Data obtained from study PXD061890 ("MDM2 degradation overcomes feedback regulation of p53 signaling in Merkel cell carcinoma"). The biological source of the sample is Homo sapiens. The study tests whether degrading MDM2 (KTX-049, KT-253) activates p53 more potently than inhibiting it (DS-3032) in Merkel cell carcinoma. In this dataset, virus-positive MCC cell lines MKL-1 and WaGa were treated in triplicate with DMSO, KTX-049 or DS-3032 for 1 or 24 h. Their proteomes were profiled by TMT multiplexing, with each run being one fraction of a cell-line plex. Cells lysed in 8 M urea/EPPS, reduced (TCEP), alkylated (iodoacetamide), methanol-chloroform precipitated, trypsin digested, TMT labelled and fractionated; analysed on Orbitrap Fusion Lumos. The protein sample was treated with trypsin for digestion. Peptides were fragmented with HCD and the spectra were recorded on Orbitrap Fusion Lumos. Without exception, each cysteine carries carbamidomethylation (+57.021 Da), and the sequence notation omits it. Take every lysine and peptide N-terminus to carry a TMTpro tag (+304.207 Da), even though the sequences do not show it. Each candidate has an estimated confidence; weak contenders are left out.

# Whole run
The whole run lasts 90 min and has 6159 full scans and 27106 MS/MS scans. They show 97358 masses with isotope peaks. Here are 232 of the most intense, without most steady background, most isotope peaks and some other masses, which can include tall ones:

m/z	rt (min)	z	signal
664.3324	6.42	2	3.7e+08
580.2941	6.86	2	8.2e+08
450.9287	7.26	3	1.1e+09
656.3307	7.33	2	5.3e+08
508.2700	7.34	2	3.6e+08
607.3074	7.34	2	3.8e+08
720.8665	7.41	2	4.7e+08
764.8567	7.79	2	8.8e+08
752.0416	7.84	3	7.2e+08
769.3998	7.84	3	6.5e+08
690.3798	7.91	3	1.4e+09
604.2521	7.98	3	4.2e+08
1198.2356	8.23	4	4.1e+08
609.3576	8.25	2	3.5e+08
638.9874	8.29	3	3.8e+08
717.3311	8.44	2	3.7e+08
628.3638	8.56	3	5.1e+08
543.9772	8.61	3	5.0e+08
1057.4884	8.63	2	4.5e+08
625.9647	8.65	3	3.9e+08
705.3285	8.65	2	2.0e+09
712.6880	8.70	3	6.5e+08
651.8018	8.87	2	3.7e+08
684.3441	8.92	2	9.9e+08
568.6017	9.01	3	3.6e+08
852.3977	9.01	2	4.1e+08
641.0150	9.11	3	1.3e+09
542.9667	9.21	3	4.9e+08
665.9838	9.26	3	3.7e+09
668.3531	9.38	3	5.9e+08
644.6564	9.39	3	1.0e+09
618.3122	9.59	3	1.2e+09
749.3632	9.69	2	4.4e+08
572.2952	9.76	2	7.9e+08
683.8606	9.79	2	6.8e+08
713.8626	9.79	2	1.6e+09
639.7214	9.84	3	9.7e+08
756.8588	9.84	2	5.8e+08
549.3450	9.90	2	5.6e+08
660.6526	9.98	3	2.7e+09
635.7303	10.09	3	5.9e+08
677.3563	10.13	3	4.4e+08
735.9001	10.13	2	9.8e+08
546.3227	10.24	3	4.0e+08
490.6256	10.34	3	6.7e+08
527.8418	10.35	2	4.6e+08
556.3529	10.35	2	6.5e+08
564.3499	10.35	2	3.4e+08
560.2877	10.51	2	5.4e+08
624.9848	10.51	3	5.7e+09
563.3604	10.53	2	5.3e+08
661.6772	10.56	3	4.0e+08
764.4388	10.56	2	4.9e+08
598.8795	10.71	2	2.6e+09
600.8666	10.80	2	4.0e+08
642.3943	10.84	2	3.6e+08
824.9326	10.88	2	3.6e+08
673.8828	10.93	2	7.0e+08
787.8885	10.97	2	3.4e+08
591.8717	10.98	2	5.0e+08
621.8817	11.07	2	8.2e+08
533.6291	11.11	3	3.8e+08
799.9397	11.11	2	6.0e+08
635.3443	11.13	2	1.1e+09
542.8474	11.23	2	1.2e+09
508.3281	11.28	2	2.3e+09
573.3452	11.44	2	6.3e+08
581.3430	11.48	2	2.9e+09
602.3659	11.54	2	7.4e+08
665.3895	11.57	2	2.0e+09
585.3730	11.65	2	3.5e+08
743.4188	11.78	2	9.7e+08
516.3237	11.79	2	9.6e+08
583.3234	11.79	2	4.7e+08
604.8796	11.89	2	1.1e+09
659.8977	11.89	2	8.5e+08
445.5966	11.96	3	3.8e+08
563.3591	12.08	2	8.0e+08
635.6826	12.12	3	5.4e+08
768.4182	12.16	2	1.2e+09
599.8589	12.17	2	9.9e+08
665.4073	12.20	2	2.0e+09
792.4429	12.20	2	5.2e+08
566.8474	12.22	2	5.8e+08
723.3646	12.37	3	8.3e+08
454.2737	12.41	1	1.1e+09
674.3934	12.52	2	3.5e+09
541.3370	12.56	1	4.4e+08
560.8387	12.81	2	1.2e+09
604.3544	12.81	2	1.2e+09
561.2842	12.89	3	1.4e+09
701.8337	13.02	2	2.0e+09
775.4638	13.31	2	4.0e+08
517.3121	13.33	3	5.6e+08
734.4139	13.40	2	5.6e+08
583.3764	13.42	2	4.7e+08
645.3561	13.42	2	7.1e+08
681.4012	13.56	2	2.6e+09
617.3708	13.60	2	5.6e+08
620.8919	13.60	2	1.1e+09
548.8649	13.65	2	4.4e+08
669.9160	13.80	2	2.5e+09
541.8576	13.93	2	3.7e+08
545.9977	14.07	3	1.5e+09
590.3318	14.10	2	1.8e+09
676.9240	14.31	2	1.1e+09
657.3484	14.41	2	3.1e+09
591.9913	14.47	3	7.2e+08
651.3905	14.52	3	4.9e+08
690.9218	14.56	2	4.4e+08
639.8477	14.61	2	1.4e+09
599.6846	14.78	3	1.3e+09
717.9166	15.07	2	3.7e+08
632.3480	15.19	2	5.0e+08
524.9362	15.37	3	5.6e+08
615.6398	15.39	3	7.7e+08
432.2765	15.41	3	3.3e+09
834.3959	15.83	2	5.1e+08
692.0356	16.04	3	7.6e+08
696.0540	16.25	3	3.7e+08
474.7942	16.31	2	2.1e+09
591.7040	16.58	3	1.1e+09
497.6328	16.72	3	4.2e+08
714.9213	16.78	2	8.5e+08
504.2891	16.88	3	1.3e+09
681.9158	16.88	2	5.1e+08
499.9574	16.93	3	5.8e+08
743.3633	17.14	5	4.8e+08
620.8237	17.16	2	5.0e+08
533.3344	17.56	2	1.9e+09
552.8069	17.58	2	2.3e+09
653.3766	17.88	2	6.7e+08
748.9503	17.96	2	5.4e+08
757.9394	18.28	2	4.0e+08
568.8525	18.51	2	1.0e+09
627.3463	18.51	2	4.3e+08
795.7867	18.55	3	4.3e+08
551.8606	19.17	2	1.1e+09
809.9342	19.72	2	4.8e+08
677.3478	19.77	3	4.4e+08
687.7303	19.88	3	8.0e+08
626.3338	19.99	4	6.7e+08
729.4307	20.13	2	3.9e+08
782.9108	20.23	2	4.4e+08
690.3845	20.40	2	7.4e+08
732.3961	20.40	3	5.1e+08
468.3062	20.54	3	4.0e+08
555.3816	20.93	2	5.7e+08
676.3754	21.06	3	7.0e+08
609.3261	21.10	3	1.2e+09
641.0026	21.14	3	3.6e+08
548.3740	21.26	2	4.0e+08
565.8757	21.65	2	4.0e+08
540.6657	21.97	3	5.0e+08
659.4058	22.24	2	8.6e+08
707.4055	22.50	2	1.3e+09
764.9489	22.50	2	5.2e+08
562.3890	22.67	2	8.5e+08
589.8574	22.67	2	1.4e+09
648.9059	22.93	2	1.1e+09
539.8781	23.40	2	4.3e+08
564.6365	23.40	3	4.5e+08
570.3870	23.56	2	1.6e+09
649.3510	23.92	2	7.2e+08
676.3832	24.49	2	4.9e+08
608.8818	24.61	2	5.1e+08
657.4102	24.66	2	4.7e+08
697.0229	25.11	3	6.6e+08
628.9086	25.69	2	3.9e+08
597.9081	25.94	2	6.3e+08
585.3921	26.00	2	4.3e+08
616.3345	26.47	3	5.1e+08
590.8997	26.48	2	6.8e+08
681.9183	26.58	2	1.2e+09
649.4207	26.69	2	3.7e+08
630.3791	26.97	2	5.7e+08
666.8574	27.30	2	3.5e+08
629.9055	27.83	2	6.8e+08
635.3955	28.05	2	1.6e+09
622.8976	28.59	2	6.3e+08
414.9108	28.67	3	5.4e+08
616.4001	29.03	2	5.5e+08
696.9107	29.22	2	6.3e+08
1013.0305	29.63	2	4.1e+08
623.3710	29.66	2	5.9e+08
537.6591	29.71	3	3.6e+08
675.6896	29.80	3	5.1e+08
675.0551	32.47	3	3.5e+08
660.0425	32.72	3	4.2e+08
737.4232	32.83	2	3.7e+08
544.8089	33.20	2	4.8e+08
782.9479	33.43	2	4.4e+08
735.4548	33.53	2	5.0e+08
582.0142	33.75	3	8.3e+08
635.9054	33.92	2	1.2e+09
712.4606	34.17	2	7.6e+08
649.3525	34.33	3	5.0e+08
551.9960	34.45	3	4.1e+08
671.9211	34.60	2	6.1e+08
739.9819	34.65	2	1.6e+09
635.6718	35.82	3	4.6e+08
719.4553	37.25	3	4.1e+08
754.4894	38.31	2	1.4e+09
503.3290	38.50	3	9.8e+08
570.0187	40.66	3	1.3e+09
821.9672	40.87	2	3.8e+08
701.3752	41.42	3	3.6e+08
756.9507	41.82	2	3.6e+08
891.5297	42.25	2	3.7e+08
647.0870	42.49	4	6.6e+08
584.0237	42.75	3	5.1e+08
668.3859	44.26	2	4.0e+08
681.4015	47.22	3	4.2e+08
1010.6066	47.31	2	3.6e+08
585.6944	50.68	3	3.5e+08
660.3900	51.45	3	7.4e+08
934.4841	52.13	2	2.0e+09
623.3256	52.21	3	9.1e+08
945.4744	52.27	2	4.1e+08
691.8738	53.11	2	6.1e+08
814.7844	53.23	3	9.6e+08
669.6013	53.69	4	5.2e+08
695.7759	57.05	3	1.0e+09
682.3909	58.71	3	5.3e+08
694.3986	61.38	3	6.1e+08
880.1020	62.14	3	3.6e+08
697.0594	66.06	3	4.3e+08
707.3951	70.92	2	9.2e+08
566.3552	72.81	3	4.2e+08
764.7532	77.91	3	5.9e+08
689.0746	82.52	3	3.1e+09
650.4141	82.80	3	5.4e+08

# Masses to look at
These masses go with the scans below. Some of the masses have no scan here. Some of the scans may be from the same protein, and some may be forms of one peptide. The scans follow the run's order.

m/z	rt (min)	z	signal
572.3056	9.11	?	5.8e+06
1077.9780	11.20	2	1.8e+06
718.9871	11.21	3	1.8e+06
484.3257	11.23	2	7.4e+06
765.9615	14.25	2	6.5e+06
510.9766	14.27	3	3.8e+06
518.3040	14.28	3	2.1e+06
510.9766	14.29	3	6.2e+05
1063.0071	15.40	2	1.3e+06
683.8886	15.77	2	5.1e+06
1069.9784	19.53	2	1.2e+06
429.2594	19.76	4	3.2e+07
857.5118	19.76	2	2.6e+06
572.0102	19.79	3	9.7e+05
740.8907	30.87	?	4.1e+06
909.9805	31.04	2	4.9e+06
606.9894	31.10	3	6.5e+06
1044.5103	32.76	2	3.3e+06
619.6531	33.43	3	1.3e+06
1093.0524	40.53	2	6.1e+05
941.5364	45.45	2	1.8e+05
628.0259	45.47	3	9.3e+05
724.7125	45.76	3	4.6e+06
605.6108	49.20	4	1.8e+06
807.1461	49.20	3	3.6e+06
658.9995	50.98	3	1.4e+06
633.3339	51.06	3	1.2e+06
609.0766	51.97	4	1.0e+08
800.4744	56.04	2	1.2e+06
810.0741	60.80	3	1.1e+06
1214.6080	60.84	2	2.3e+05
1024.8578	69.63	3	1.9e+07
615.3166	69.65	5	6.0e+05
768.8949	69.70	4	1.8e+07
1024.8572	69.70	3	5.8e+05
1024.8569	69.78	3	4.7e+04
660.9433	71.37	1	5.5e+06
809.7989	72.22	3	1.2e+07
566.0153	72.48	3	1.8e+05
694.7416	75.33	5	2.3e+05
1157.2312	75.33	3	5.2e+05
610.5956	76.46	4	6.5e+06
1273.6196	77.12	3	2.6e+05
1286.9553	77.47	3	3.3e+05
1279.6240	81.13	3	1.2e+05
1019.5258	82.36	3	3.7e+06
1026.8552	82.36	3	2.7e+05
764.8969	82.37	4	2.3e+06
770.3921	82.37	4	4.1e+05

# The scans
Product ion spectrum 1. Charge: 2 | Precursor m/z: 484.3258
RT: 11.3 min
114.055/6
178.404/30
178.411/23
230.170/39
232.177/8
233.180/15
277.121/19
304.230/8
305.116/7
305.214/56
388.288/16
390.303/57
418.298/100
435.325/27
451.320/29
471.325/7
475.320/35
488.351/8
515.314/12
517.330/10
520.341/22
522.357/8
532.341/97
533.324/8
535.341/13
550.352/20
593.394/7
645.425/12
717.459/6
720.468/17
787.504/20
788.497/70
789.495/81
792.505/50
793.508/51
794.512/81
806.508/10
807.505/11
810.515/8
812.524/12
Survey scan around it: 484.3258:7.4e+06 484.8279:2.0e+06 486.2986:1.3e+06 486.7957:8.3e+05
Peaks accounted for: -
Sequence: unidentified

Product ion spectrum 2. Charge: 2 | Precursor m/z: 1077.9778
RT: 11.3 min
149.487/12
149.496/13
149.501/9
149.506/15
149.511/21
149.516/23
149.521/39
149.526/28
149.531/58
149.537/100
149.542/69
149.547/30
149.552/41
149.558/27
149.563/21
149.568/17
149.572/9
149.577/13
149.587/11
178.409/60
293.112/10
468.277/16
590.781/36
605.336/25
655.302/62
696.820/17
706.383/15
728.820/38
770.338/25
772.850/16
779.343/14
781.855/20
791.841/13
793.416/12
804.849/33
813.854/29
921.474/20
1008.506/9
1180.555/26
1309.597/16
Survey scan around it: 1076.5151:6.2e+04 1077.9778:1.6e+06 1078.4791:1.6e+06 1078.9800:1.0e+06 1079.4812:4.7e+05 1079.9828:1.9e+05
Peaks accounted for:
m/z 293.11: y2-H2O+
m/z 468.28: b1+
m/z 590.78: b8++
m/z 605.34: b2+
m/z 655.30: b9++
m/z 706.38: b3+
m/z 728.82: b10++
m/z 770.34: b11-H2O++
m/z 779.34: b11++
m/z 793.42: b4+
m/z 813.85: b12-H2O++
m/z 921.47: b5+
m/z 1008.51: b6+
m/z 1180.56: b8+
m/z 1309.60: b9+
Sequence: YHTSQSGDEM(ox)TSLSEY [0.99]

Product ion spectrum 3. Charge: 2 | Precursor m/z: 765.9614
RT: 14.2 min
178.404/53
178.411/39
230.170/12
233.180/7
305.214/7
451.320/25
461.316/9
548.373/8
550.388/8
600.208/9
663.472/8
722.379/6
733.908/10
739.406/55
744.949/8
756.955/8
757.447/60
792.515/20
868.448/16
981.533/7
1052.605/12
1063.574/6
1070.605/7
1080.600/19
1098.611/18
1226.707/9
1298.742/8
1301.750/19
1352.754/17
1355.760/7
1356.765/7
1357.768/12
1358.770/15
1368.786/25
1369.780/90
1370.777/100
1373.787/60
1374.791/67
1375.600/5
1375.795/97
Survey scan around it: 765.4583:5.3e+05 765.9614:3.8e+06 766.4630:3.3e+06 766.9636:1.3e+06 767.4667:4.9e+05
Peaks accounted for:
m/z 305.21: intact tag
m/z 451.32: y1+
m/z 461.32: b1+
m/z 550.39: y2+
m/z 663.47: y3+
m/z 722.38: b3-NH3+
m/z 739.41: b3+
m/z 756.96: precursor-H2O++
m/z 757.45: precursor-NH3++
m/z 792.52: y4+
m/z 868.45: b4+
m/z 981.53: b5+
m/z 1052.61: a6+
m/z 1063.57: b6-NH3+
m/z 1070.61: y6+
m/z 1080.60: b6+
Sequence: RYDEIVK [0.99]

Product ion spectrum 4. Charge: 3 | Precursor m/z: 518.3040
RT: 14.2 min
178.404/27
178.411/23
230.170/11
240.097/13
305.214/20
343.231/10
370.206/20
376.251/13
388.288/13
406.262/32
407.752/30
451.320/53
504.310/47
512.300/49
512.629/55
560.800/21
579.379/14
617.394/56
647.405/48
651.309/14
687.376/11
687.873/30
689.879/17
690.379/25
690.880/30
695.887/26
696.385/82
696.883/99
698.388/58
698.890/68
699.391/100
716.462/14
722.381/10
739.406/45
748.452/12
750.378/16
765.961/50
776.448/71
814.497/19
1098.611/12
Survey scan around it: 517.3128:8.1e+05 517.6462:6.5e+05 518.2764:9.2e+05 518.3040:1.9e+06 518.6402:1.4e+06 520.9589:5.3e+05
Peaks accounted for: -
Sequence: unknown

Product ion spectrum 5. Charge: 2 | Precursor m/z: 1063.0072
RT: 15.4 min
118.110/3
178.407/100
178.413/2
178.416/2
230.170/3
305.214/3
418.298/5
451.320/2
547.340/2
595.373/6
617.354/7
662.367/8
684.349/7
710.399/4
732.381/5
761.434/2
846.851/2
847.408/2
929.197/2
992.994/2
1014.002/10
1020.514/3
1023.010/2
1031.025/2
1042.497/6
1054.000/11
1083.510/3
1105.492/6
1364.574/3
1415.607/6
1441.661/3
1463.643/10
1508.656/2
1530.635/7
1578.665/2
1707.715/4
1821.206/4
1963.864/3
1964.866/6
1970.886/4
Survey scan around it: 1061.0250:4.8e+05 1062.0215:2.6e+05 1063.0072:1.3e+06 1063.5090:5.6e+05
Peaks accounted for:
m/z 305.21: intact tag
m/z 418.30: b1+
m/z 451.32: y1+
m/z 547.34: b2+
m/z 595.37: y3+
m/z 662.37: b3+
m/z 710.40: y4+
m/z 761.43: b4+
m/z 847.41: y5+
m/z 1020.51: b7+
m/z 1054.00: precursor-H2O++
m/z 1105.49: y7+
m/z 1364.57: y10+
m/z 1415.61: b10+
m/z 1463.64: y11+
m/z 1530.64: b11+
m/z 1578.67: y12+
m/z 1707.72: y13+
Sequence: IEDVGSDEEDDSGK with a sodium ion in place of a proton (+21.982 Da); the site is not settled [0.90]

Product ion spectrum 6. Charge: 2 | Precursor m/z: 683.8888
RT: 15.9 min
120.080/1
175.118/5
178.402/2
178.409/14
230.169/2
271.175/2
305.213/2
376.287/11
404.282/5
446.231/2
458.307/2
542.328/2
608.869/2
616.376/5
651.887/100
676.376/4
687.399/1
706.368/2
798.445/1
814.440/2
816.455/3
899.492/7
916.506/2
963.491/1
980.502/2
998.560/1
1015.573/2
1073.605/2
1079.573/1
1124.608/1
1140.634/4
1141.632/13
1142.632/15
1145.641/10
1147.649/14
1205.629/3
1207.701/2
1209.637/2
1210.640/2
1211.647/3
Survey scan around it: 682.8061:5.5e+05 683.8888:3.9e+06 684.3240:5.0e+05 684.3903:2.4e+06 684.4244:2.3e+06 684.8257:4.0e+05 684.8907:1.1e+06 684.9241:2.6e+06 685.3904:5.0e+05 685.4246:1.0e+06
Peaks accounted for:
m/z 175.12: y1+
m/z 271.18: y2-NH3+
m/z 305.21: intact tag
m/z 376.29: a1+
m/z 404.28: b1+
m/z 458.31: y4+
m/z 542.33: y5-NH3+
m/z 616.38: y6+
m/z 651.89: precursor-CH4SO++
m/z 687.40: b4-CH4SO+
m/z 798.45: y8-H2O+
m/z 816.46: y8+
m/z 899.49: y9-CH4SO+
m/z 916.51: b7-CH4SO+
m/z 963.49: y9+
m/z 980.50: b7+
m/z 1015.57: b8-CH4SO+
m/z 1079.57: b8+
Sequence: VM(ox)AEGTAVLR [0.99]

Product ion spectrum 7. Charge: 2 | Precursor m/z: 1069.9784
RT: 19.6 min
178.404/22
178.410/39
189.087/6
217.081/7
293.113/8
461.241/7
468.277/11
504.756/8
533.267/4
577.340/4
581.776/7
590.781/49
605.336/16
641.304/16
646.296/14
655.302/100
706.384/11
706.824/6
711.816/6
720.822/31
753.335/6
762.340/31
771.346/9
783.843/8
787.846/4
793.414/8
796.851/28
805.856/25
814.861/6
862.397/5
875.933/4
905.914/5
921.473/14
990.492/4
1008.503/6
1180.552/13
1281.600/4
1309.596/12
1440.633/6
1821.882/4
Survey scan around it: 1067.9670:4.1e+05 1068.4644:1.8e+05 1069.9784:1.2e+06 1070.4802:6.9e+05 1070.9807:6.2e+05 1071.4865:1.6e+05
Against scan 2, the neutral mass is about 16.00 Da lighter. The peaks in common include scan 2's b3+, b4+, b5+, b6+, b8+, b8++, b9+ and b9++. Moved by the same mass, divided by the ion's charge: scan 2's b10++ to 720.82, b11++ to 771.35.
Peaks accounted for:
m/z 189.09: int. TS
m/z 217.08: int. SE
m/z 293.11: y2-H2O+
m/z 468.28: b1+
m/z 577.34: a2+
m/z 581.78: b8-H2O++
m/z 590.78: b8++
m/z 605.34: b2+
m/z 646.30: b9-H2O++
m/z 655.30: b9++
m/z 706.38: b3+
m/z 711.82: b10-H2O++
m/z 720.82: b10++
m/z 762.34: b11-H2O++
m/z 771.35: b11++
m/z 793.41: b4+
m/z 805.86: b12-H2O++
m/z 814.86: b12++
m/z 862.40: b13-H2O++
m/z 905.91: b14-H2O++
m/z 921.47: b5+
m/z 990.49: b6-H2O+
m/z 1008.50: b6+
m/z 1180.55: b8+
m/z 1281.60: a9+
m/z 1309.60: b9+
m/z 1440.63: b10+
Sequence: YHTSQSGDEMTSLSEY [0.99]

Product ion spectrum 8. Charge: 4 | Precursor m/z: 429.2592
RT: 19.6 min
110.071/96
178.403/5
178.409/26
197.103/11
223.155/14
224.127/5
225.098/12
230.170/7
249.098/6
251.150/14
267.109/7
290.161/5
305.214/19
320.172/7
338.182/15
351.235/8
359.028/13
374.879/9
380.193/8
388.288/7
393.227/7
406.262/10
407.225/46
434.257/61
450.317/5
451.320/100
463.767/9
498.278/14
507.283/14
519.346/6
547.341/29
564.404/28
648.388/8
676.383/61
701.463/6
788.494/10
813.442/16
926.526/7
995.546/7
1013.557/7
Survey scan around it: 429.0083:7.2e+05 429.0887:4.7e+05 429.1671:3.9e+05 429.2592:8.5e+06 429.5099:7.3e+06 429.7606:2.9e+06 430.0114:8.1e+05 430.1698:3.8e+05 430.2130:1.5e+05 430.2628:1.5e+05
Peaks accounted for:
m/z 110.07: immonium H
m/z 197.10: int. SH-CO
m/z 223.16: int. HL-CO
m/z 225.10: int. SH
m/z 249.10: int. EH-H2O
m/z 251.15: int. HL
m/z 267.11: int. EH
m/z 305.21: intact tag
m/z 320.17: int. HLS-H2O
m/z 338.18: int. HLS
m/z 351.24: y3++
m/z 380.19: int. LEH
m/z 406.26: a1+
m/z 407.23: b4++
m/z 434.26: b1+
m/z 451.32: y1+
m/z 463.77: b5++
m/z 498.28: b6-H2O++
m/z 507.28: b6++
m/z 519.35: a2+
m/z 547.34: b2+
m/z 564.40: y2+
m/z 648.39: a3+
m/z 676.38: b3+
m/z 701.46: y3+
m/z 788.49: y4+
m/z 813.44: b4+
m/z 926.53: b5+
m/z 995.55: b6-H2O+
m/z 1013.56: b6+
Sequence: ELEHLSHIK [0.99]

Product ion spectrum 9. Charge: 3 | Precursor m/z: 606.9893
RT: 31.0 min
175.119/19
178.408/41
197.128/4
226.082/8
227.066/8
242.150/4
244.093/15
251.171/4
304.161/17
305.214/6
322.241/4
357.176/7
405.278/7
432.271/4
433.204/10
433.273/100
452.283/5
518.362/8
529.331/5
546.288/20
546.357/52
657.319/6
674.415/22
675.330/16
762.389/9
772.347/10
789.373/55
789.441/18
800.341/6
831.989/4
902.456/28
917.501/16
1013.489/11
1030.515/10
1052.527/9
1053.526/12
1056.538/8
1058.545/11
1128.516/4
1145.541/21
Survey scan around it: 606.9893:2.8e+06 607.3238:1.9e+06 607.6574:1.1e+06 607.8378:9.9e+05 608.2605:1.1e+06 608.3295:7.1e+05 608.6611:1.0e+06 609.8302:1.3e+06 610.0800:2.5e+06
Peaks accounted for:
m/z 175.12: y1+
m/z 242.15: int. IQ
m/z 244.09: int. QD
m/z 304.16: y2+
m/z 305.21: intact tag
m/z 357.18: int. IQD
m/z 405.28: a1+
m/z 433.20: y3+
m/z 433.27: b1+
m/z 518.36: a2+
m/z 529.33: b2-NH3+
m/z 546.29: y4+
m/z 546.36: b2+
m/z 657.32: y5-H2O+
m/z 674.42: b3+
m/z 675.33: y5+
m/z 772.35: y6-NH3+
m/z 789.37: y6+
m/z 789.44: b4+
m/z 902.46: y7+
m/z 917.50: b5+
m/z 1013.49: y8-NH3+
m/z 1030.52: y8+
m/z 1128.52: y9-NH3+
m/z 1145.54: y9+
Sequence: QIQDQLNELEER [0.99]

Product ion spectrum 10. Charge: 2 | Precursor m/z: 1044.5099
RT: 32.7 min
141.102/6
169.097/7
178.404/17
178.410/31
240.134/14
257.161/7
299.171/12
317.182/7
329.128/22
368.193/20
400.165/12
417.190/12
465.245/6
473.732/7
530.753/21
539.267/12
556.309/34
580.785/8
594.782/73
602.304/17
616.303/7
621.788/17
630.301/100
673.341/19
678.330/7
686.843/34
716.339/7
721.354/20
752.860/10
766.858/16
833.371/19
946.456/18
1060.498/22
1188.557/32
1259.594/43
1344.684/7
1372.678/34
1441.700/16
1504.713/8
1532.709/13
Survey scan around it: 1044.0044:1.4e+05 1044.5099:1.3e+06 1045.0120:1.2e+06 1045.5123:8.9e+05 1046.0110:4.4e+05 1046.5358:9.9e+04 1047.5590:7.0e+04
Peaks accounted for:
m/z 141.10: int. PA-CO
m/z 169.10: int. PA
m/z 240.13: int. PAA
m/z 299.17: y3-H2O+
m/z 317.18: y3+
m/z 329.13: int. CPA
m/z 368.19: int. PAAQ
m/z 400.17: int. CPAA
m/z 465.25: b1+
m/z 556.31: y6+
m/z 602.30: b2+
m/z 621.79: b8-NH3++
m/z 630.30: b8++
m/z 673.34: b3+
m/z 678.33: b9-NH3++
m/z 686.84: b9++
m/z 716.34: y7+
m/z 766.86: b10++
m/z 833.37: b4+
m/z 946.46: b5+
m/z 1060.50: b6+
m/z 1188.56: b7+
m/z 1259.59: b8+
m/z 1344.68: a9+
m/z 1372.68: b9+
m/z 1504.71: a10+
m/z 1532.71: b10+
Sequence: CHACLNQALCPAAQGL [0.99]

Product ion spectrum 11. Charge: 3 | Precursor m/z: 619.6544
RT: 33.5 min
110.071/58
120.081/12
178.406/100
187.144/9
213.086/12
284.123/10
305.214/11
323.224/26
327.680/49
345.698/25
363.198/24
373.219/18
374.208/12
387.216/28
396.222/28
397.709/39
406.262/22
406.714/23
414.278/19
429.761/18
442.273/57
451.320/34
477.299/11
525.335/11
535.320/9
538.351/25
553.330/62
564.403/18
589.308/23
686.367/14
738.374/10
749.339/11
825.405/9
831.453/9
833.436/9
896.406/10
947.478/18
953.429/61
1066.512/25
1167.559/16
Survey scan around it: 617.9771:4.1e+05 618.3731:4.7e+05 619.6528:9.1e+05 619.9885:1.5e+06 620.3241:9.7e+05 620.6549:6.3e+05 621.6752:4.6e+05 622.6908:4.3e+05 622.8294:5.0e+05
Peaks accounted for:
m/z 110.07: immonium H
m/z 120.08: immonium F
m/z 305.21: intact tag
m/z 345.70: b3++
m/z 387.22: b4-H2O++
m/z 396.22: b4++
m/z 406.26: b1+
m/z 525.34: a2+
m/z 535.32: b2-H2O+
m/z 553.33: b2+
m/z 589.31: y5+
m/z 749.34: y6+
m/z 896.41: y7+
m/z 953.43: y8+
m/z 1066.51: y9+
m/z 1167.56: y10+
Sequence: TFHTIGFCPYGPR [0.99]

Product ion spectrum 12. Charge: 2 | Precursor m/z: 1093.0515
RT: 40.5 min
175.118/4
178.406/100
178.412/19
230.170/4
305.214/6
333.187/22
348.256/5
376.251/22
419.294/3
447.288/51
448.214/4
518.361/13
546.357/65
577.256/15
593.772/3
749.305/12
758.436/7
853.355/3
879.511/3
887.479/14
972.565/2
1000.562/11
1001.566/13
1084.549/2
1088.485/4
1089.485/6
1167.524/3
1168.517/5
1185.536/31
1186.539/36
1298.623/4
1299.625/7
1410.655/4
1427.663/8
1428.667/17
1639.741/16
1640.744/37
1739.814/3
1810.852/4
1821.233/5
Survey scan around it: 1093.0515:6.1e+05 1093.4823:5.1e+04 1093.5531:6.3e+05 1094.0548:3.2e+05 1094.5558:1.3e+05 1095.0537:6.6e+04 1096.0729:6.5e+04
Peaks accounted for:
m/z 175.12: y1+
m/z 305.21: intact tag
m/z 333.19: y3+
m/z 348.26: a1+
m/z 376.25: b1+
m/z 419.29: a2+
m/z 447.29: b2+
m/z 448.21: y4+
m/z 518.36: a3+
m/z 546.36: b3+
m/z 577.26: y5+
m/z 749.31: y7+
m/z 758.44: b5+
m/z 887.48: b6+
m/z 972.57: a7+
m/z 1000.56: b7+
m/z 1001.57: b7+ 13C
m/z 1088.49: y10+
m/z 1167.52: y11-H2O+
m/z 1168.52: y11-NH3+
m/z 1185.54: y11+
m/z 1186.54: y11+ 13C
m/z 1298.62: y12+
m/z 1427.66: y13+
m/z 1639.74: y15+
Sequence: AAVPDEIPPLEGDEDASR [0.99]

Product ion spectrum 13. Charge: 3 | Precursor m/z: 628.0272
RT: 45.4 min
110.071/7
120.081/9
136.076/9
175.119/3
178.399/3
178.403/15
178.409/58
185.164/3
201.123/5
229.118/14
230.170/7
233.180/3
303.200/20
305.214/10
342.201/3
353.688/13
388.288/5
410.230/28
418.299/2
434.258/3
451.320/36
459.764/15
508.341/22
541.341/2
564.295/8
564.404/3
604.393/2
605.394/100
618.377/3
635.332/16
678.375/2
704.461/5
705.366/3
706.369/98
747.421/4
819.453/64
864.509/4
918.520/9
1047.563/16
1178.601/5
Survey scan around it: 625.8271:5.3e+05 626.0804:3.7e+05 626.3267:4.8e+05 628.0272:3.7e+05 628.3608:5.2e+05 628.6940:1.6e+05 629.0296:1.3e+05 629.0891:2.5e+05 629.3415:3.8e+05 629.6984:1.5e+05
Peaks accounted for:
m/z 201.12: int. VE-CO
m/z 229.12: int. VE
m/z 303.20: y3++
m/z 305.21: intact tag
m/z 342.20: int. IVE
m/z 451.32: y1+
m/z 508.34: y2+
m/z 564.30: b3+
m/z 605.39: y3+
m/z 635.33: b4+
m/z 678.38: a5+
m/z 704.46: y4+
m/z 706.37: b5+
m/z 819.45: b6+
m/z 918.52: b7+
m/z 1047.56: b8+
m/z 1178.60: b9+
Sequence: SGDAAIVEMVPGK [0.99]

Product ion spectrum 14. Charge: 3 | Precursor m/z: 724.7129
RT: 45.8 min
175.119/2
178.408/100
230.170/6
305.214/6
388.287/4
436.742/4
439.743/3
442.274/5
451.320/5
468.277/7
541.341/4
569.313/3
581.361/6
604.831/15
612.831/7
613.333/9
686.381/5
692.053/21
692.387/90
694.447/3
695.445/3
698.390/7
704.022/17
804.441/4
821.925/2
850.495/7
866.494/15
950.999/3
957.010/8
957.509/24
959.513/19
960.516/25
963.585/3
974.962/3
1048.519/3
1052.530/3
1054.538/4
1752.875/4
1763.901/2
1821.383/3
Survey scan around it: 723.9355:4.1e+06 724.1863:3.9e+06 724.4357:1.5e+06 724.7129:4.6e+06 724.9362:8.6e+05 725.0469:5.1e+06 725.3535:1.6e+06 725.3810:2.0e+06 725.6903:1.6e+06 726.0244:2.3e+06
Peaks accounted for: -
Sequence: no reliable match

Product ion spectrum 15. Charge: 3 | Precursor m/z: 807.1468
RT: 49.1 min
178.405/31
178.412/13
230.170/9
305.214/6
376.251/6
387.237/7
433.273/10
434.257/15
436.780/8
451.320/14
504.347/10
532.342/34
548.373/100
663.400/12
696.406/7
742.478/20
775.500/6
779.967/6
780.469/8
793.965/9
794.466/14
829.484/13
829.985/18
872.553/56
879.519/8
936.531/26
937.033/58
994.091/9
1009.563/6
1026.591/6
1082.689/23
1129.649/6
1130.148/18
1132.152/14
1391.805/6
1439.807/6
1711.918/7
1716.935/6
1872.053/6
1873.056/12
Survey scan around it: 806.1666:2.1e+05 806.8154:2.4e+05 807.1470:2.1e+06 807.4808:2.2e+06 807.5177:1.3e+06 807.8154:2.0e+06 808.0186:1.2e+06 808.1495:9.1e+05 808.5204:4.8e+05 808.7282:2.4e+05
Peaks accounted for:
m/z 305.21: intact tag
m/z 434.26: b1+
m/z 451.32: y1+
m/z 548.37: y2+
m/z 663.40: y3+
m/z 793.97: b12++
m/z 794.47: b12++ 13C
m/z 829.48: b13++
m/z 829.99: b13++ 13C
m/z 936.53: b15++
m/z 937.03: b15++ 13C
m/z 1009.56: b6-NH3+
m/z 1026.59: b6+
m/z 1872.05: b15+
m/z 1873.06: b15+ 13C
Sequence: EPERPLPPLGPVAVDPK [0.90]

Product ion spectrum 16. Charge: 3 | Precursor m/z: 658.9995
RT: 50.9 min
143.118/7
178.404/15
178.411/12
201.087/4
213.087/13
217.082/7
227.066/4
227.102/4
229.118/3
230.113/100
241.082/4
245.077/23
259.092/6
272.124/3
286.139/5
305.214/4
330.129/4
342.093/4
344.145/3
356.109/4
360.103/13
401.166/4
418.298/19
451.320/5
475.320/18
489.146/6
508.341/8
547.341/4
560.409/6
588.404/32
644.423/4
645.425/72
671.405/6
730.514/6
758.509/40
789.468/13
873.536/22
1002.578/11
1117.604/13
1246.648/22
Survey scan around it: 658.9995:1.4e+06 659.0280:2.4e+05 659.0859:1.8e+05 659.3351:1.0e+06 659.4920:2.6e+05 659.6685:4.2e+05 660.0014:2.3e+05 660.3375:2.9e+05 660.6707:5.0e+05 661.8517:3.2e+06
Peaks accounted for:
m/z 201.09: int. AE
m/z 213.09: y2-NH3+
m/z 217.08: int. DE-CO
m/z 227.07: int. DE-H2O
m/z 227.10: int. EP
m/z 229.12: int. ID
m/z 230.11: y2+
m/z 241.08: int. EE-H2O
m/z 245.08: int. DE
m/z 259.09: int. EE
m/z 272.12: int. AAE
m/z 286.14: int. GID
m/z 305.21: intact tag
m/z 330.13: int. AEE
m/z 342.09: int. DED-H2O
m/z 344.15: int. DEV
m/z 360.10: int. DED
m/z 401.17: int. AAEE
m/z 418.30: b1+
m/z 475.32: b2+
m/z 489.15: int. DEDE
m/z 560.41: a3+
m/z 588.40: b3+
m/z 645.43: b4+
m/z 730.51: a5+
m/z 758.51: b5+
m/z 873.54: b6+
m/z 1002.58: b7+
m/z 1117.60: b8+
m/z 1246.65: b9+
Sequence: LGLGIDEDEVAAEEPN [0.99]

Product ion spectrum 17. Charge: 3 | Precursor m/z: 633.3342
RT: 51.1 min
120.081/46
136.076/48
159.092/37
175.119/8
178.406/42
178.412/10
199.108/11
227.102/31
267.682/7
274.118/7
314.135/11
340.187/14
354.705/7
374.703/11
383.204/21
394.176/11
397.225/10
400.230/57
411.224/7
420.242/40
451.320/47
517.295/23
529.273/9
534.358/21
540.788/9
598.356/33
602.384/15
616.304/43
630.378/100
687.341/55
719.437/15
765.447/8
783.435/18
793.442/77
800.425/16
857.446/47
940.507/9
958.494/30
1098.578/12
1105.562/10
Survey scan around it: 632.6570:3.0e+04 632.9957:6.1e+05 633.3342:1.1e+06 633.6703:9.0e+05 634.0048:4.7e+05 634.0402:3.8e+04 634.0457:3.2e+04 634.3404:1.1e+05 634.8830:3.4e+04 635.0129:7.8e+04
Peaks accounted for:
m/z 120.08: immonium F
m/z 136.08: immonium Y
m/z 175.12: y1+
m/z 199.11: int. EP-CO
m/z 227.10: int. EP
m/z 314.14: int. SEP
m/z 383.20: y4-NH3+
m/z 400.23: y4+
m/z 420.24: b1+
m/z 517.30: b2+
m/z 529.27: y5+
m/z 602.38: a3+
m/z 616.30: y6+
m/z 630.38: b3+
m/z 687.34: y7+
m/z 765.45: a4+
m/z 793.44: b4+
m/z 800.43: y8+
m/z 857.45: y9+
m/z 940.51: b5+
m/z 958.49: y10+
m/z 1098.58: b7+
m/z 1105.56: y11+
Sequence: DPIYFTGLASEPGAR [0.90]

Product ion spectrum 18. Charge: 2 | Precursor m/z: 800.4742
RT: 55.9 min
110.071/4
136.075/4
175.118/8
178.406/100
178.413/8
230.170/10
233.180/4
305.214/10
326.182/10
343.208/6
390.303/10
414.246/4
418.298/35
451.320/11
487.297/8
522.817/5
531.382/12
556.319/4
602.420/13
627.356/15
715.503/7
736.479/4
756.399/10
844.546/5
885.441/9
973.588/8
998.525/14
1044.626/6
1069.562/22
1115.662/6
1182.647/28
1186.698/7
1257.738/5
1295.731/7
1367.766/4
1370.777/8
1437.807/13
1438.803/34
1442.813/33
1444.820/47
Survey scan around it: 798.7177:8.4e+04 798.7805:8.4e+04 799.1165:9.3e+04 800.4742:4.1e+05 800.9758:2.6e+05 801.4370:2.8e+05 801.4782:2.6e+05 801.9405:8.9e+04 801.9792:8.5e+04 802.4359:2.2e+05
Peaks accounted for:
m/z 175.12: y1+
m/z 305.21: intact tag
m/z 326.18: y3-NH3+
m/z 343.21: y3+
m/z 390.30: a1+
m/z 414.25: y4+
m/z 418.30: b1+
m/z 531.38: b2+
m/z 556.32: y6+
m/z 602.42: b3+
m/z 627.36: y7+
m/z 715.50: b4+
m/z 756.40: y8+
m/z 844.55: b5+
m/z 885.44: y9+
m/z 973.59: b6+
m/z 998.53: y10+
m/z 1044.63: b7+
m/z 1069.56: y11+
m/z 1115.66: b8+
m/z 1182.65: y12+
m/z 1186.70: b9+
m/z 1257.74: b10+
Sequence: LLALEEAAAAPAR [0.99]

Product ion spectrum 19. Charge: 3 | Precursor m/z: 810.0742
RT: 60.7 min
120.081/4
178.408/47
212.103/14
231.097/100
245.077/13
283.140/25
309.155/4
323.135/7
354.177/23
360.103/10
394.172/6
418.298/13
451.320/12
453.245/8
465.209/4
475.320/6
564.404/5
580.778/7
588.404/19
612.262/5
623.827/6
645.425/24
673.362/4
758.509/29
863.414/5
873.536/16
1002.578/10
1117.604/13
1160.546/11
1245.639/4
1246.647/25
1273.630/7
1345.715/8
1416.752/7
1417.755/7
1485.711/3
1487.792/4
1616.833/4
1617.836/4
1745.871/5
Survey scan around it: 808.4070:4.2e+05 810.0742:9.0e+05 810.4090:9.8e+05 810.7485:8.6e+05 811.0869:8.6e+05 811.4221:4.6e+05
Against scan 16, this peptide measures about 453.22 Da heavier. The peaks in common include that scan's b2+, b3+, b4+, b5+, b6+, b7+, b8+ and b9+.
Peaks accounted for:
m/z 212.10: int. PN
m/z 231.10: y2+
m/z 245.08: int. DE
m/z 283.14: int. PNA
m/z 354.18: int. PNAA
m/z 360.10: int. DED
m/z 418.30: b1+
m/z 453.25: int. PNAAV
m/z 475.32: b2+
m/z 588.40: b3+
m/z 645.43: b4+
m/z 758.51: b5+
m/z 873.54: b6+
m/z 1002.58: b7+
m/z 1117.60: b8+
m/z 1246.65: b9+
m/z 1345.72: b10+
m/z 1416.75: b11+
m/z 1417.76: b11+ 13C
m/z 1487.79: b12+
m/z 1616.83: b13+
m/z 1617.84: b13+ 13C
m/z 1745.87: b14+
Sequence: LGLGIDEDEVAAEEPNAAVPD [0.99]

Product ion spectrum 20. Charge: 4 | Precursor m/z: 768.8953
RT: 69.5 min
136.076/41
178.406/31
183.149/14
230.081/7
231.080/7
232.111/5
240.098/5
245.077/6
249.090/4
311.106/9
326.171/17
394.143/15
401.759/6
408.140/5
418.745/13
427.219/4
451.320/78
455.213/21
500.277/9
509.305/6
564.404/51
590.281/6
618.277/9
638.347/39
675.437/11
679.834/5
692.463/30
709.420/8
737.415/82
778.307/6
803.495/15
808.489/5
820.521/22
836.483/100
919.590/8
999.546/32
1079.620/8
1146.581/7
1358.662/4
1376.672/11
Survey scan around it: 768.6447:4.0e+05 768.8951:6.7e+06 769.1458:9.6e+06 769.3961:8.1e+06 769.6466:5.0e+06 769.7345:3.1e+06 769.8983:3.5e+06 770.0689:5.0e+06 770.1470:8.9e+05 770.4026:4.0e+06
Peaks accounted for:
m/z 136.08: immonium Y
m/z 231.08: int. M(ox)T-H2O
m/z 245.08: int. DE
m/z 249.09: int. M(ox)T
m/z 311.11: int. YM(ox)
m/z 326.17: int. PID
m/z 408.14: int. DEY
m/z 451.32: y1+
m/z 455.21: int. EPID
m/z 509.31: b2+
m/z 564.40: y2+
m/z 618.28: int. PIDEY
m/z 638.35: b3+
m/z 675.44: y3-NH3+
m/z 692.46: y3+
m/z 709.42: a4+
m/z 737.42: b4+
m/z 778.31: int. PIDEYC
m/z 803.50: y4-NH3+
m/z 808.49: a5+
m/z 820.52: y4+
m/z 836.48: b5+
m/z 919.59: y5+
m/z 999.55: b6+
m/z 1079.62: y6+
m/z 1146.58: b7+
m/z 1358.66: b9-H2O+
m/z 1376.67: b9+
Sequence: GFEVVYM(ox)TEPIDEYCVQQLK [0.99]

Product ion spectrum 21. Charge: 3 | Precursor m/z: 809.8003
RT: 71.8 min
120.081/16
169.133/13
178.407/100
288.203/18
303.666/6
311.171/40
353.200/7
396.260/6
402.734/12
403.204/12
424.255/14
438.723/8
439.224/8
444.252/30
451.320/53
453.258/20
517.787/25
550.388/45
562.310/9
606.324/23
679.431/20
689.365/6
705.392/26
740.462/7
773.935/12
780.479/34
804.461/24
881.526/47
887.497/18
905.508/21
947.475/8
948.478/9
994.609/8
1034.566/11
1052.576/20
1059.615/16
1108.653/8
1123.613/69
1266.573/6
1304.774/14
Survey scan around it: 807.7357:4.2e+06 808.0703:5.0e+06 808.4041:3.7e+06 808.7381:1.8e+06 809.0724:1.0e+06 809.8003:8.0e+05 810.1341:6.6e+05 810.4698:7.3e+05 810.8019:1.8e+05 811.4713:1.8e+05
Peaks accounted for:
m/z 120.08: immonium F
m/z 311.17: int. PVN
m/z 403.20: int. GM(ox)VV
m/z 424.26: int. PVNI
m/z 451.32: y1+
m/z 550.39: y2+
m/z 606.32: b3+
m/z 679.43: y3+
m/z 705.39: b4+
m/z 740.46: b5-CH4SO+
m/z 780.48: y4+
m/z 804.46: b5+
m/z 881.53: y5+
m/z 887.50: b6-H2O+
m/z 905.51: b6+
m/z 994.61: y6+
m/z 1034.57: b7-H2O+
m/z 1052.58: b7+
m/z 1059.62: b8-CH4SO+
m/z 1108.65: y7+
m/z 1123.61: b8+
m/z 1304.77: y9+
Sequence: PGM(ox)VVTFAPVNITTEVK [0.80] or P(ox)GMVVTFAPVNITTEVK [0.15]
Localization is not certain.

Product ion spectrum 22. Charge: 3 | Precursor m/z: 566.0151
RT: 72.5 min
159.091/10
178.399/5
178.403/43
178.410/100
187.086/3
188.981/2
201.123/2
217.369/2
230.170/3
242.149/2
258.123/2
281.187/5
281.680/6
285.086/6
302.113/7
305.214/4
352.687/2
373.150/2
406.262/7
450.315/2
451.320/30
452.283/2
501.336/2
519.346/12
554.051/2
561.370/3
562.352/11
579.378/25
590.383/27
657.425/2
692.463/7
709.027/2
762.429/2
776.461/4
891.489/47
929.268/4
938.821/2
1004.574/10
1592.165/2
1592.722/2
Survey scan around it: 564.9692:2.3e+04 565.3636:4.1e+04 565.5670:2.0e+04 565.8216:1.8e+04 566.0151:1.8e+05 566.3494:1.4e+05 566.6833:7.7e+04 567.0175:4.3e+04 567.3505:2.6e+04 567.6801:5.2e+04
Peaks accounted for:
m/z 159.09: immonium W
m/z 242.15: int. LQ
m/z 258.12: int. AW
m/z 281.68: y2-NH3++
m/z 302.11: int. WD
m/z 305.21: intact tag
m/z 373.15: int. AWD
m/z 406.26: b1+
m/z 451.32: y1+
m/z 501.34: b2-H2O+
m/z 519.35: b2+
m/z 561.37: y2-H2O+
m/z 562.35: y2-NH3+
m/z 579.38: y2+
m/z 590.38: b3+
m/z 692.46: y3+
m/z 776.46: b4+
m/z 891.49: b5+
m/z 1004.57: b6+
Sequence: TIAWDLLQK [0.99]

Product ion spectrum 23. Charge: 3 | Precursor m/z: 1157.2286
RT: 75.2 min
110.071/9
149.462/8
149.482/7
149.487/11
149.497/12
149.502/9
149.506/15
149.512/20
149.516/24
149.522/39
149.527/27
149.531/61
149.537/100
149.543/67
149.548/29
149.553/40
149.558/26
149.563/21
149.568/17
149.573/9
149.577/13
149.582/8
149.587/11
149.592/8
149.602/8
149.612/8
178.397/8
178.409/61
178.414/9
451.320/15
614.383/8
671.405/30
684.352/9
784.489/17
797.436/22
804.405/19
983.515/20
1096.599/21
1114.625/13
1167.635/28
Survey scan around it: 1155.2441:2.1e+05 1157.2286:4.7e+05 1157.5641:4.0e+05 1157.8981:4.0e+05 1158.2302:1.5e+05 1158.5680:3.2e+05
Peaks accounted for:
m/z 110.07: immonium H
m/z 451.32: y1+
m/z 614.38: y2+
m/z 671.41: y3+
m/z 684.35: b3+
m/z 784.49: y4+
m/z 797.44: b4+
m/z 804.41: b11++
m/z 983.52: b5+
m/z 1096.60: b6+
m/z 1114.63: y7+
m/z 1167.64: b7+
Sequence: DYTIWLAHSTDPEDYEDGCILGYK [0.90]

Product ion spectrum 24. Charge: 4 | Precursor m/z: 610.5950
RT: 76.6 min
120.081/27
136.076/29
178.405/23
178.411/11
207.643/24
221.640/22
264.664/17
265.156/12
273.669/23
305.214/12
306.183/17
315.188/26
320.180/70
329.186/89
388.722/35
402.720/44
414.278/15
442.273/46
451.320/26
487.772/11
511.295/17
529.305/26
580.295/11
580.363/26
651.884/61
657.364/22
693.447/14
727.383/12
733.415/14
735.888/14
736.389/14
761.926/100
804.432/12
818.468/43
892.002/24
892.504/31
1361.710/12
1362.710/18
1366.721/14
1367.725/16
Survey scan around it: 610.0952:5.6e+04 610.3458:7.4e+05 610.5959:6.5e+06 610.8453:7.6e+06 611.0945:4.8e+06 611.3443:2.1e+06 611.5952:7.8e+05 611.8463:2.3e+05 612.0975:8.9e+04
Peaks accounted for: -
Sequence: no peptide assigned

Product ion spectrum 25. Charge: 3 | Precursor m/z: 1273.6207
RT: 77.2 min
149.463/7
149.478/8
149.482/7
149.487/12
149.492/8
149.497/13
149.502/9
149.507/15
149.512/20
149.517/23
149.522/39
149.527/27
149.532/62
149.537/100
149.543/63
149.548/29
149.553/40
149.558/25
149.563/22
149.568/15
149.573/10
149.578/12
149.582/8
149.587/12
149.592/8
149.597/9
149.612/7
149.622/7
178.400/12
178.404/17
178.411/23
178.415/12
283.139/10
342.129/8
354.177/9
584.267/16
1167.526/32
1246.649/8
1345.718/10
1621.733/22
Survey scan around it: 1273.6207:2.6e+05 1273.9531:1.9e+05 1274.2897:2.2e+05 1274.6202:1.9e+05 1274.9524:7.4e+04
Peaks accounted for:
m/z 149.58: y3-NH3++
m/z 584.27: y11++
m/z 1167.53: y11+
m/z 1246.65: b9+
m/z 1345.72: b10+
m/z 1621.73: y15+
Sequence: LGLGIDEDEVAAEEPNAAVPDEIPPLEGDEDAS(-h2o)R [0.10] or LGLGIDEDEVAAEEPNAAVPDEIPPLEGD(-h2o)EDASR [0.10] or LGLGIDEDEVAAEEPNAAVPDEIPPLEGDED(-h2o)ASR [0.10] or LGLGIDEDEVAAEEPNAAVPDEIPPLEGDE(-h2o)DASR [0.05] or other [0.65]
Localization is not certain.

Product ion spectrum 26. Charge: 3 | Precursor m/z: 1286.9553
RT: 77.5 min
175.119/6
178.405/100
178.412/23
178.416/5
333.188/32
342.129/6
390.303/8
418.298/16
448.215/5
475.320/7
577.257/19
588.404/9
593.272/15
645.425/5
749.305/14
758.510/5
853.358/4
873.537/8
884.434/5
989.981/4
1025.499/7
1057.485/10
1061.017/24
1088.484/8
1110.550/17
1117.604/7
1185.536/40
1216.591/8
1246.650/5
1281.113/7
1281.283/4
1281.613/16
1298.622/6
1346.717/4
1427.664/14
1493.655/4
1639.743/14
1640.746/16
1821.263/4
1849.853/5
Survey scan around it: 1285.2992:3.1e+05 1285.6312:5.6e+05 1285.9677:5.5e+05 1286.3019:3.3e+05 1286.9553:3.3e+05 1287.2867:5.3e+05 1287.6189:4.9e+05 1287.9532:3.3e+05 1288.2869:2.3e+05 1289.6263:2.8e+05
Against scan 19, this peptide measures about 1430.64 Da heavier. Recurring here: that scan's b1+, b2+, b3+, b4+, b5+, b6+, b8+ and b9+.
Peaks accounted for:
m/z 175.12: y1+
m/z 333.19: y3+
m/z 342.13: int. PDE
m/z 390.30: a1+
m/z 418.30: b1+
m/z 448.22: y4+
m/z 475.32: b2+
m/z 577.26: y5+
m/z 588.40: b3+
m/z 593.27: y11++
m/z 645.43: b4+
m/z 749.31: y7+
m/z 758.51: b5+
m/z 873.54: b6+
m/z 1088.48: y10+
m/z 1117.60: b8+
m/z 1185.54: y11+
m/z 1246.65: b9+
m/z 1281.28: precursor-NH3+++
m/z 1281.61: precursor-NH3+++ 13C
m/z 1298.62: y12+
m/z 1427.66: y13+
m/z 1493.66: y28++
m/z 1639.74: y15+
m/z 1640.75: y15+ 13C
Sequence: LGLGIDEDEVAAEEPNAAVPDEIPPLEGDEDASR, carrying a sodium ion in place of a proton (+21.982 Da) at an undetermined site [0.90]

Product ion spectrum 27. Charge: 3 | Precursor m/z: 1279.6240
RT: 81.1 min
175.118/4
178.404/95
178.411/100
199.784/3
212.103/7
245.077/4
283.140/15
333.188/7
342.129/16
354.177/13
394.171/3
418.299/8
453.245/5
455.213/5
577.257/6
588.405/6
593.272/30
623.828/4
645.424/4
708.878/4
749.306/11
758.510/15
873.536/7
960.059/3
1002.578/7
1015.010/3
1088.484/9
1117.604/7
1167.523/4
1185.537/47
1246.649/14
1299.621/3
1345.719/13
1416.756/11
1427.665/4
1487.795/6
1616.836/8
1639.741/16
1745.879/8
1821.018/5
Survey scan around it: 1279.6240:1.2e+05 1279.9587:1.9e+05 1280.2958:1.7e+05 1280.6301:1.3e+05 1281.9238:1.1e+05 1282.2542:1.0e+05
Compared with scan 26, this peptide measures about 21.99 Da lighter. The peaks in common include that scan's y3+, y5+, y7+, y10+, y11+, y11++, y13+ and y15+.
Peaks accounted for:
m/z 175.12: y1+
m/z 212.10: int. PN
m/z 245.08: int. DE
m/z 283.14: int. PNA
m/z 333.19: y3+
m/z 342.13: int. PDE
m/z 354.18: int. PNAA
m/z 418.30: b1+
m/z 453.25: int. PNAAV
m/z 455.21: int. PDEI
m/z 577.26: y5+
m/z 588.41: b3+
m/z 593.27: y11++
m/z 645.42: b4+
m/z 749.31: y7+
m/z 758.51: b5+
m/z 873.54: b6+
m/z 1002.58: b7+
m/z 1088.48: y10+
m/z 1117.60: b8+
m/z 1167.52: y11-H2O+
m/z 1185.54: y11+
m/z 1246.65: b9+
m/z 1345.72: b10+
m/z 1416.76: b11+
m/z 1427.67: y13+
m/z 1487.80: b12+
m/z 1616.84: b13+
m/z 1639.74: y15+
m/z 1745.88: b14+
Sequence: LGLGIDEDEVAAEEPNAAVPDEIPPLEGDEDASR [0.99]

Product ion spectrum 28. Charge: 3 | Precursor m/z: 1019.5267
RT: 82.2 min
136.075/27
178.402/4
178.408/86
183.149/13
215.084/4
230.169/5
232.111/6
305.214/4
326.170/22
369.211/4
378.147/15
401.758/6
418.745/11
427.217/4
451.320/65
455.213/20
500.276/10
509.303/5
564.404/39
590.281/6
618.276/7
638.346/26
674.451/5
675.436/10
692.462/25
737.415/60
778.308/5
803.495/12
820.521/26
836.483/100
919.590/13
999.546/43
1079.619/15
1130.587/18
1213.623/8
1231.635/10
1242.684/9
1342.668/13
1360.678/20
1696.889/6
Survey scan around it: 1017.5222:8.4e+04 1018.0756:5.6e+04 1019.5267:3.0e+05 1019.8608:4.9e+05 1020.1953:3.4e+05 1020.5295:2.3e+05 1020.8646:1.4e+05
Against scan 20, this peptide measures about 15.99 Da lighter. Recurring here: scan 20's b5+, b6+, y1+, y2+, y3+, y4+, y5+ and y6+. Moved by the same mass: scan 20's b7+ to 1130.59, b9+ to 1360.68.
Peaks accounted for:
m/z 136.08: immonium Y
m/z 305.21: intact tag
m/z 326.17: int. PID
m/z 451.32: y1+
m/z 455.21: int. EPID
m/z 509.30: b2+
m/z 564.40: y2+
m/z 618.28: int. PIDEY
m/z 638.35: b3+
m/z 674.45: y3-H2O+
m/z 675.44: y3-NH3+
m/z 692.46: y3+
m/z 737.42: b4+
m/z 778.31: int. PIDEYC
m/z 803.50: y4-NH3+
m/z 820.52: y4+
m/z 836.48: b5+
m/z 919.59: y5+
m/z 999.55: b6+
m/z 1079.62: y6+
m/z 1130.59: b7+
m/z 1213.62: b8-H2O+
m/z 1231.64: b8+
m/z 1242.68: y7+
m/z 1342.67: b9-H2O+
m/z 1360.68: b9+
m/z 1696.89: y11+
Sequence: GFEVVYMTEPIDEYCVQQLK [0.99]

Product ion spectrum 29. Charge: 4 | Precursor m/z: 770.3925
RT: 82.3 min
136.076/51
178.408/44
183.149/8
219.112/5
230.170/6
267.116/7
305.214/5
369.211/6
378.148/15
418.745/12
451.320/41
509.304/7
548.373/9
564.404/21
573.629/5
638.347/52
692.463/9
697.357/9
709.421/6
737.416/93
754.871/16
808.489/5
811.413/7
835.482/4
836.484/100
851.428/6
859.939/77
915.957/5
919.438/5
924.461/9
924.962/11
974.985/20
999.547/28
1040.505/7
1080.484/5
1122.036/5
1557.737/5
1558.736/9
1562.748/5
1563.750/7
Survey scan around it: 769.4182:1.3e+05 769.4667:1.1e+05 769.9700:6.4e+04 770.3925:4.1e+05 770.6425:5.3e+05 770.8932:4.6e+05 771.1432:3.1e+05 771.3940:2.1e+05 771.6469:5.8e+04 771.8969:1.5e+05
Compared with scan 28, the neutral mass is about 21.98 Da heavier. Shared peaks include scan 28's b2+, b3+, b4+, b5+, b6+, y1+, y2+ and y3+.
Peaks accounted for:
m/z 136.08: immonium Y
m/z 305.21: intact tag
m/z 451.32: y1+
m/z 509.30: b2+
m/z 564.40: y2+
m/z 638.35: b3+
m/z 692.46: y3+
m/z 697.36: y8++
m/z 709.42: a4+
m/z 737.42: b4+
m/z 754.87: y9++
m/z 808.49: a5+
m/z 811.41: y10++
m/z 836.48: b5+
m/z 851.43: y11-NH3++
m/z 859.94: y11++
m/z 924.46: y12++
m/z 924.96: y12++ 13C
m/z 974.99: y13++
m/z 999.55: b6+
m/z 1040.51: y14++
m/z 1122.04: y15++
Sequence: GFEVVYMTEPIDEYCVQQLK with a sodium ion in place of a proton (+21.982 Da); the site is not settled [0.90]

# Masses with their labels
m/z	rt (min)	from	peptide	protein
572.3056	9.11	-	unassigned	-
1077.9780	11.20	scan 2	YHTSQSGDEM(ox)TSLSEY	HSP90AB1
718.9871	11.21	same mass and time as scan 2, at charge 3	YHTSQSGDEM(ox)TSLSEY	HSP90AB1
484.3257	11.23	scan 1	unassigned	-
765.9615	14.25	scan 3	RYDEIVK	EEF1A2
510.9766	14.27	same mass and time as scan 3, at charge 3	RYDEIVK	EEF1A2
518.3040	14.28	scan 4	unassigned	-
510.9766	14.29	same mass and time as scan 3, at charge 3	RYDEIVK	EEF1A2
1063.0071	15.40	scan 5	IEDVGSDEEDDSGK with a sodium ion in place of a proton (+21.982 Da); the site is not settled	HSP90AB1 (or a close relative)
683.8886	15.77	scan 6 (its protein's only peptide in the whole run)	VM(ox)AEGTAVLR	MOB4 (rests on one peptide)
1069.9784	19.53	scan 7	YHTSQSGDEMTSLSEY	HSP90AB1
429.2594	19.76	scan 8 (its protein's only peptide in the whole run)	ELEHLSHIK	THOC7 (rests on one peptide)
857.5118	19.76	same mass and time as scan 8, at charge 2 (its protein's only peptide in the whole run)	ELEHLSHIK	THOC7 (rests on one peptide)
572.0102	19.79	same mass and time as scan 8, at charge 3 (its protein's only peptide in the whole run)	ELEHLSHIK	THOC7 (rests on one peptide)
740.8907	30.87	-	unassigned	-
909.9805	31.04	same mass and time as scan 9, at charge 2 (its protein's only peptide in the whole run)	QIQDQLNELEER	RTF1 (rests on one peptide)
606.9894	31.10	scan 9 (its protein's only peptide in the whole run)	QIQDQLNELEER	RTF1 (rests on one peptide)
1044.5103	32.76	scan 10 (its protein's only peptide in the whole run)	CHACLNQALCPAAQGL	NTHL1 (rests on one peptide)
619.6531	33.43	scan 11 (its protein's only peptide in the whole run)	TFHTIGFCPYGPR	ZFP36L1 (or a close relative) (rests on one peptide)
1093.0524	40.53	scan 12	AAVPDEIPPLEGDEDASR	HSP90AB1
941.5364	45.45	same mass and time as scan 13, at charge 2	SGDAAIVEMVPGK	EEF1A2
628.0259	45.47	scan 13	SGDAAIVEMVPGK	EEF1A2
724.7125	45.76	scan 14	unassigned	-
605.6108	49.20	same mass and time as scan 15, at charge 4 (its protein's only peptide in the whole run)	EPERPLPPLGPVAVDPK	C15orf40 (rests on one peptide)
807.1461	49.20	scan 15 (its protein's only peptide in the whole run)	EPERPLPPLGPVAVDPK	C15orf40 (rests on one peptide)
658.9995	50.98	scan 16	LGLGIDEDEVAAEEPN	HSP90AB1
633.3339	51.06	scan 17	DPIYFTGLASEPGAR	SORT1
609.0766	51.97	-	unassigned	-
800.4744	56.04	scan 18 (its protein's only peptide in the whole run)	LLALEEAAAAPAR	RNF187 (rests on one peptide)
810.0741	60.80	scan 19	LGLGIDEDEVAAEEPNAAVPD	HSP90AB1
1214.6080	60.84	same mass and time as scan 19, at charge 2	LGLGIDEDEVAAEEPNAAVPD	HSP90AB1
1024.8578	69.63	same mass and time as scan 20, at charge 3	GFEVVYM(ox)TEPIDEYCVQQLK	HSP90AB1 (or a close relative)
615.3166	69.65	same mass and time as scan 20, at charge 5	GFEVVYM(ox)TEPIDEYCVQQLK	HSP90AB1 (or a close relative)
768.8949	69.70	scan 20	GFEVVYM(ox)TEPIDEYCVQQLK	HSP90AB1 (or a close relative)
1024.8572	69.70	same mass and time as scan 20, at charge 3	GFEVVYM(ox)TEPIDEYCVQQLK	HSP90AB1 (or a close relative)
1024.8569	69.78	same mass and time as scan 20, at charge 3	GFEVVYM(ox)TEPIDEYCVQQLK	HSP90AB1 (or a close relative)
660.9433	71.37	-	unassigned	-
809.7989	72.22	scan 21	PGM(ox)VVTFAPVNITTEVK (site uncertain)	EEF1A2
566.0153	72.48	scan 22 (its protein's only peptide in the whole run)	TIAWDLLQK	USP31 (rests on one peptide)
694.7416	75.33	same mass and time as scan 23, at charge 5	DYTIWLAHSTDPEDYEDGCILGYK	SORT1
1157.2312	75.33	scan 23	DYTIWLAHSTDPEDYEDGCILGYK	SORT1
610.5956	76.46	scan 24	unassigned	-
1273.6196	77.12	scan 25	LGLGIDEDEVAAEEPNAAVPDEIPPLEGDEDAS(-h2o)R (only a guess)	HSP90AB1, if the peptide is right
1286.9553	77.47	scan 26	LGLGIDEDEVAAEEPNAAVPDEIPPLEGDEDASR, carrying a sodium ion in place of a proton (+21.982 Da) at an undetermined site	HSP90AB1
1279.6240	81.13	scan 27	LGLGIDEDEVAAEEPNAAVPDEIPPLEGDEDASR	HSP90AB1
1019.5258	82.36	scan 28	GFEVVYMTEPIDEYCVQQLK	HSP90AB1 (or a close relative)
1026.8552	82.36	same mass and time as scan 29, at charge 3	GFEVVYMTEPIDEYCVQQLK with a sodium ion in place of a proton (+21.982 Da); the site is not settled	HSP90AB1 (or a close relative)
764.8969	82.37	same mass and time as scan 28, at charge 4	GFEVVYMTEPIDEYCVQQLK	HSP90AB1 (or a close relative)
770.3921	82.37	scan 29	GFEVVYMTEPIDEYCVQQLK plus a sodium ion in place of a proton (+21.982 Da), site not determined	HSP90AB1 (or a close relative)

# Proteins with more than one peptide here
- Scans 2, 5, 7, 12, 16, 19, 20, 26, 27, 28 and 29: 7 peptides of Heat shock protein HSP 90-beta (HSP90AB1, P08238). These scans cover residues 250-263, 457-472, 507-526 and 686-719 of its 724 residues. 2 of the peptides could also come from a close relative. Scan 25 may belong here too.
- Scans 3, 13 and 21: 3 peptides of Elongation factor 1-alpha 2 (EEF1A2, Q05639). These scans cover residues 166-172, 274-290 and 396-408 of its 463 residues.
- Scans 17 and 23: 2 peptides of Sortilin (SORT1, Q99523). These scans cover residues 565-579 and 616-639 of its 831 residues.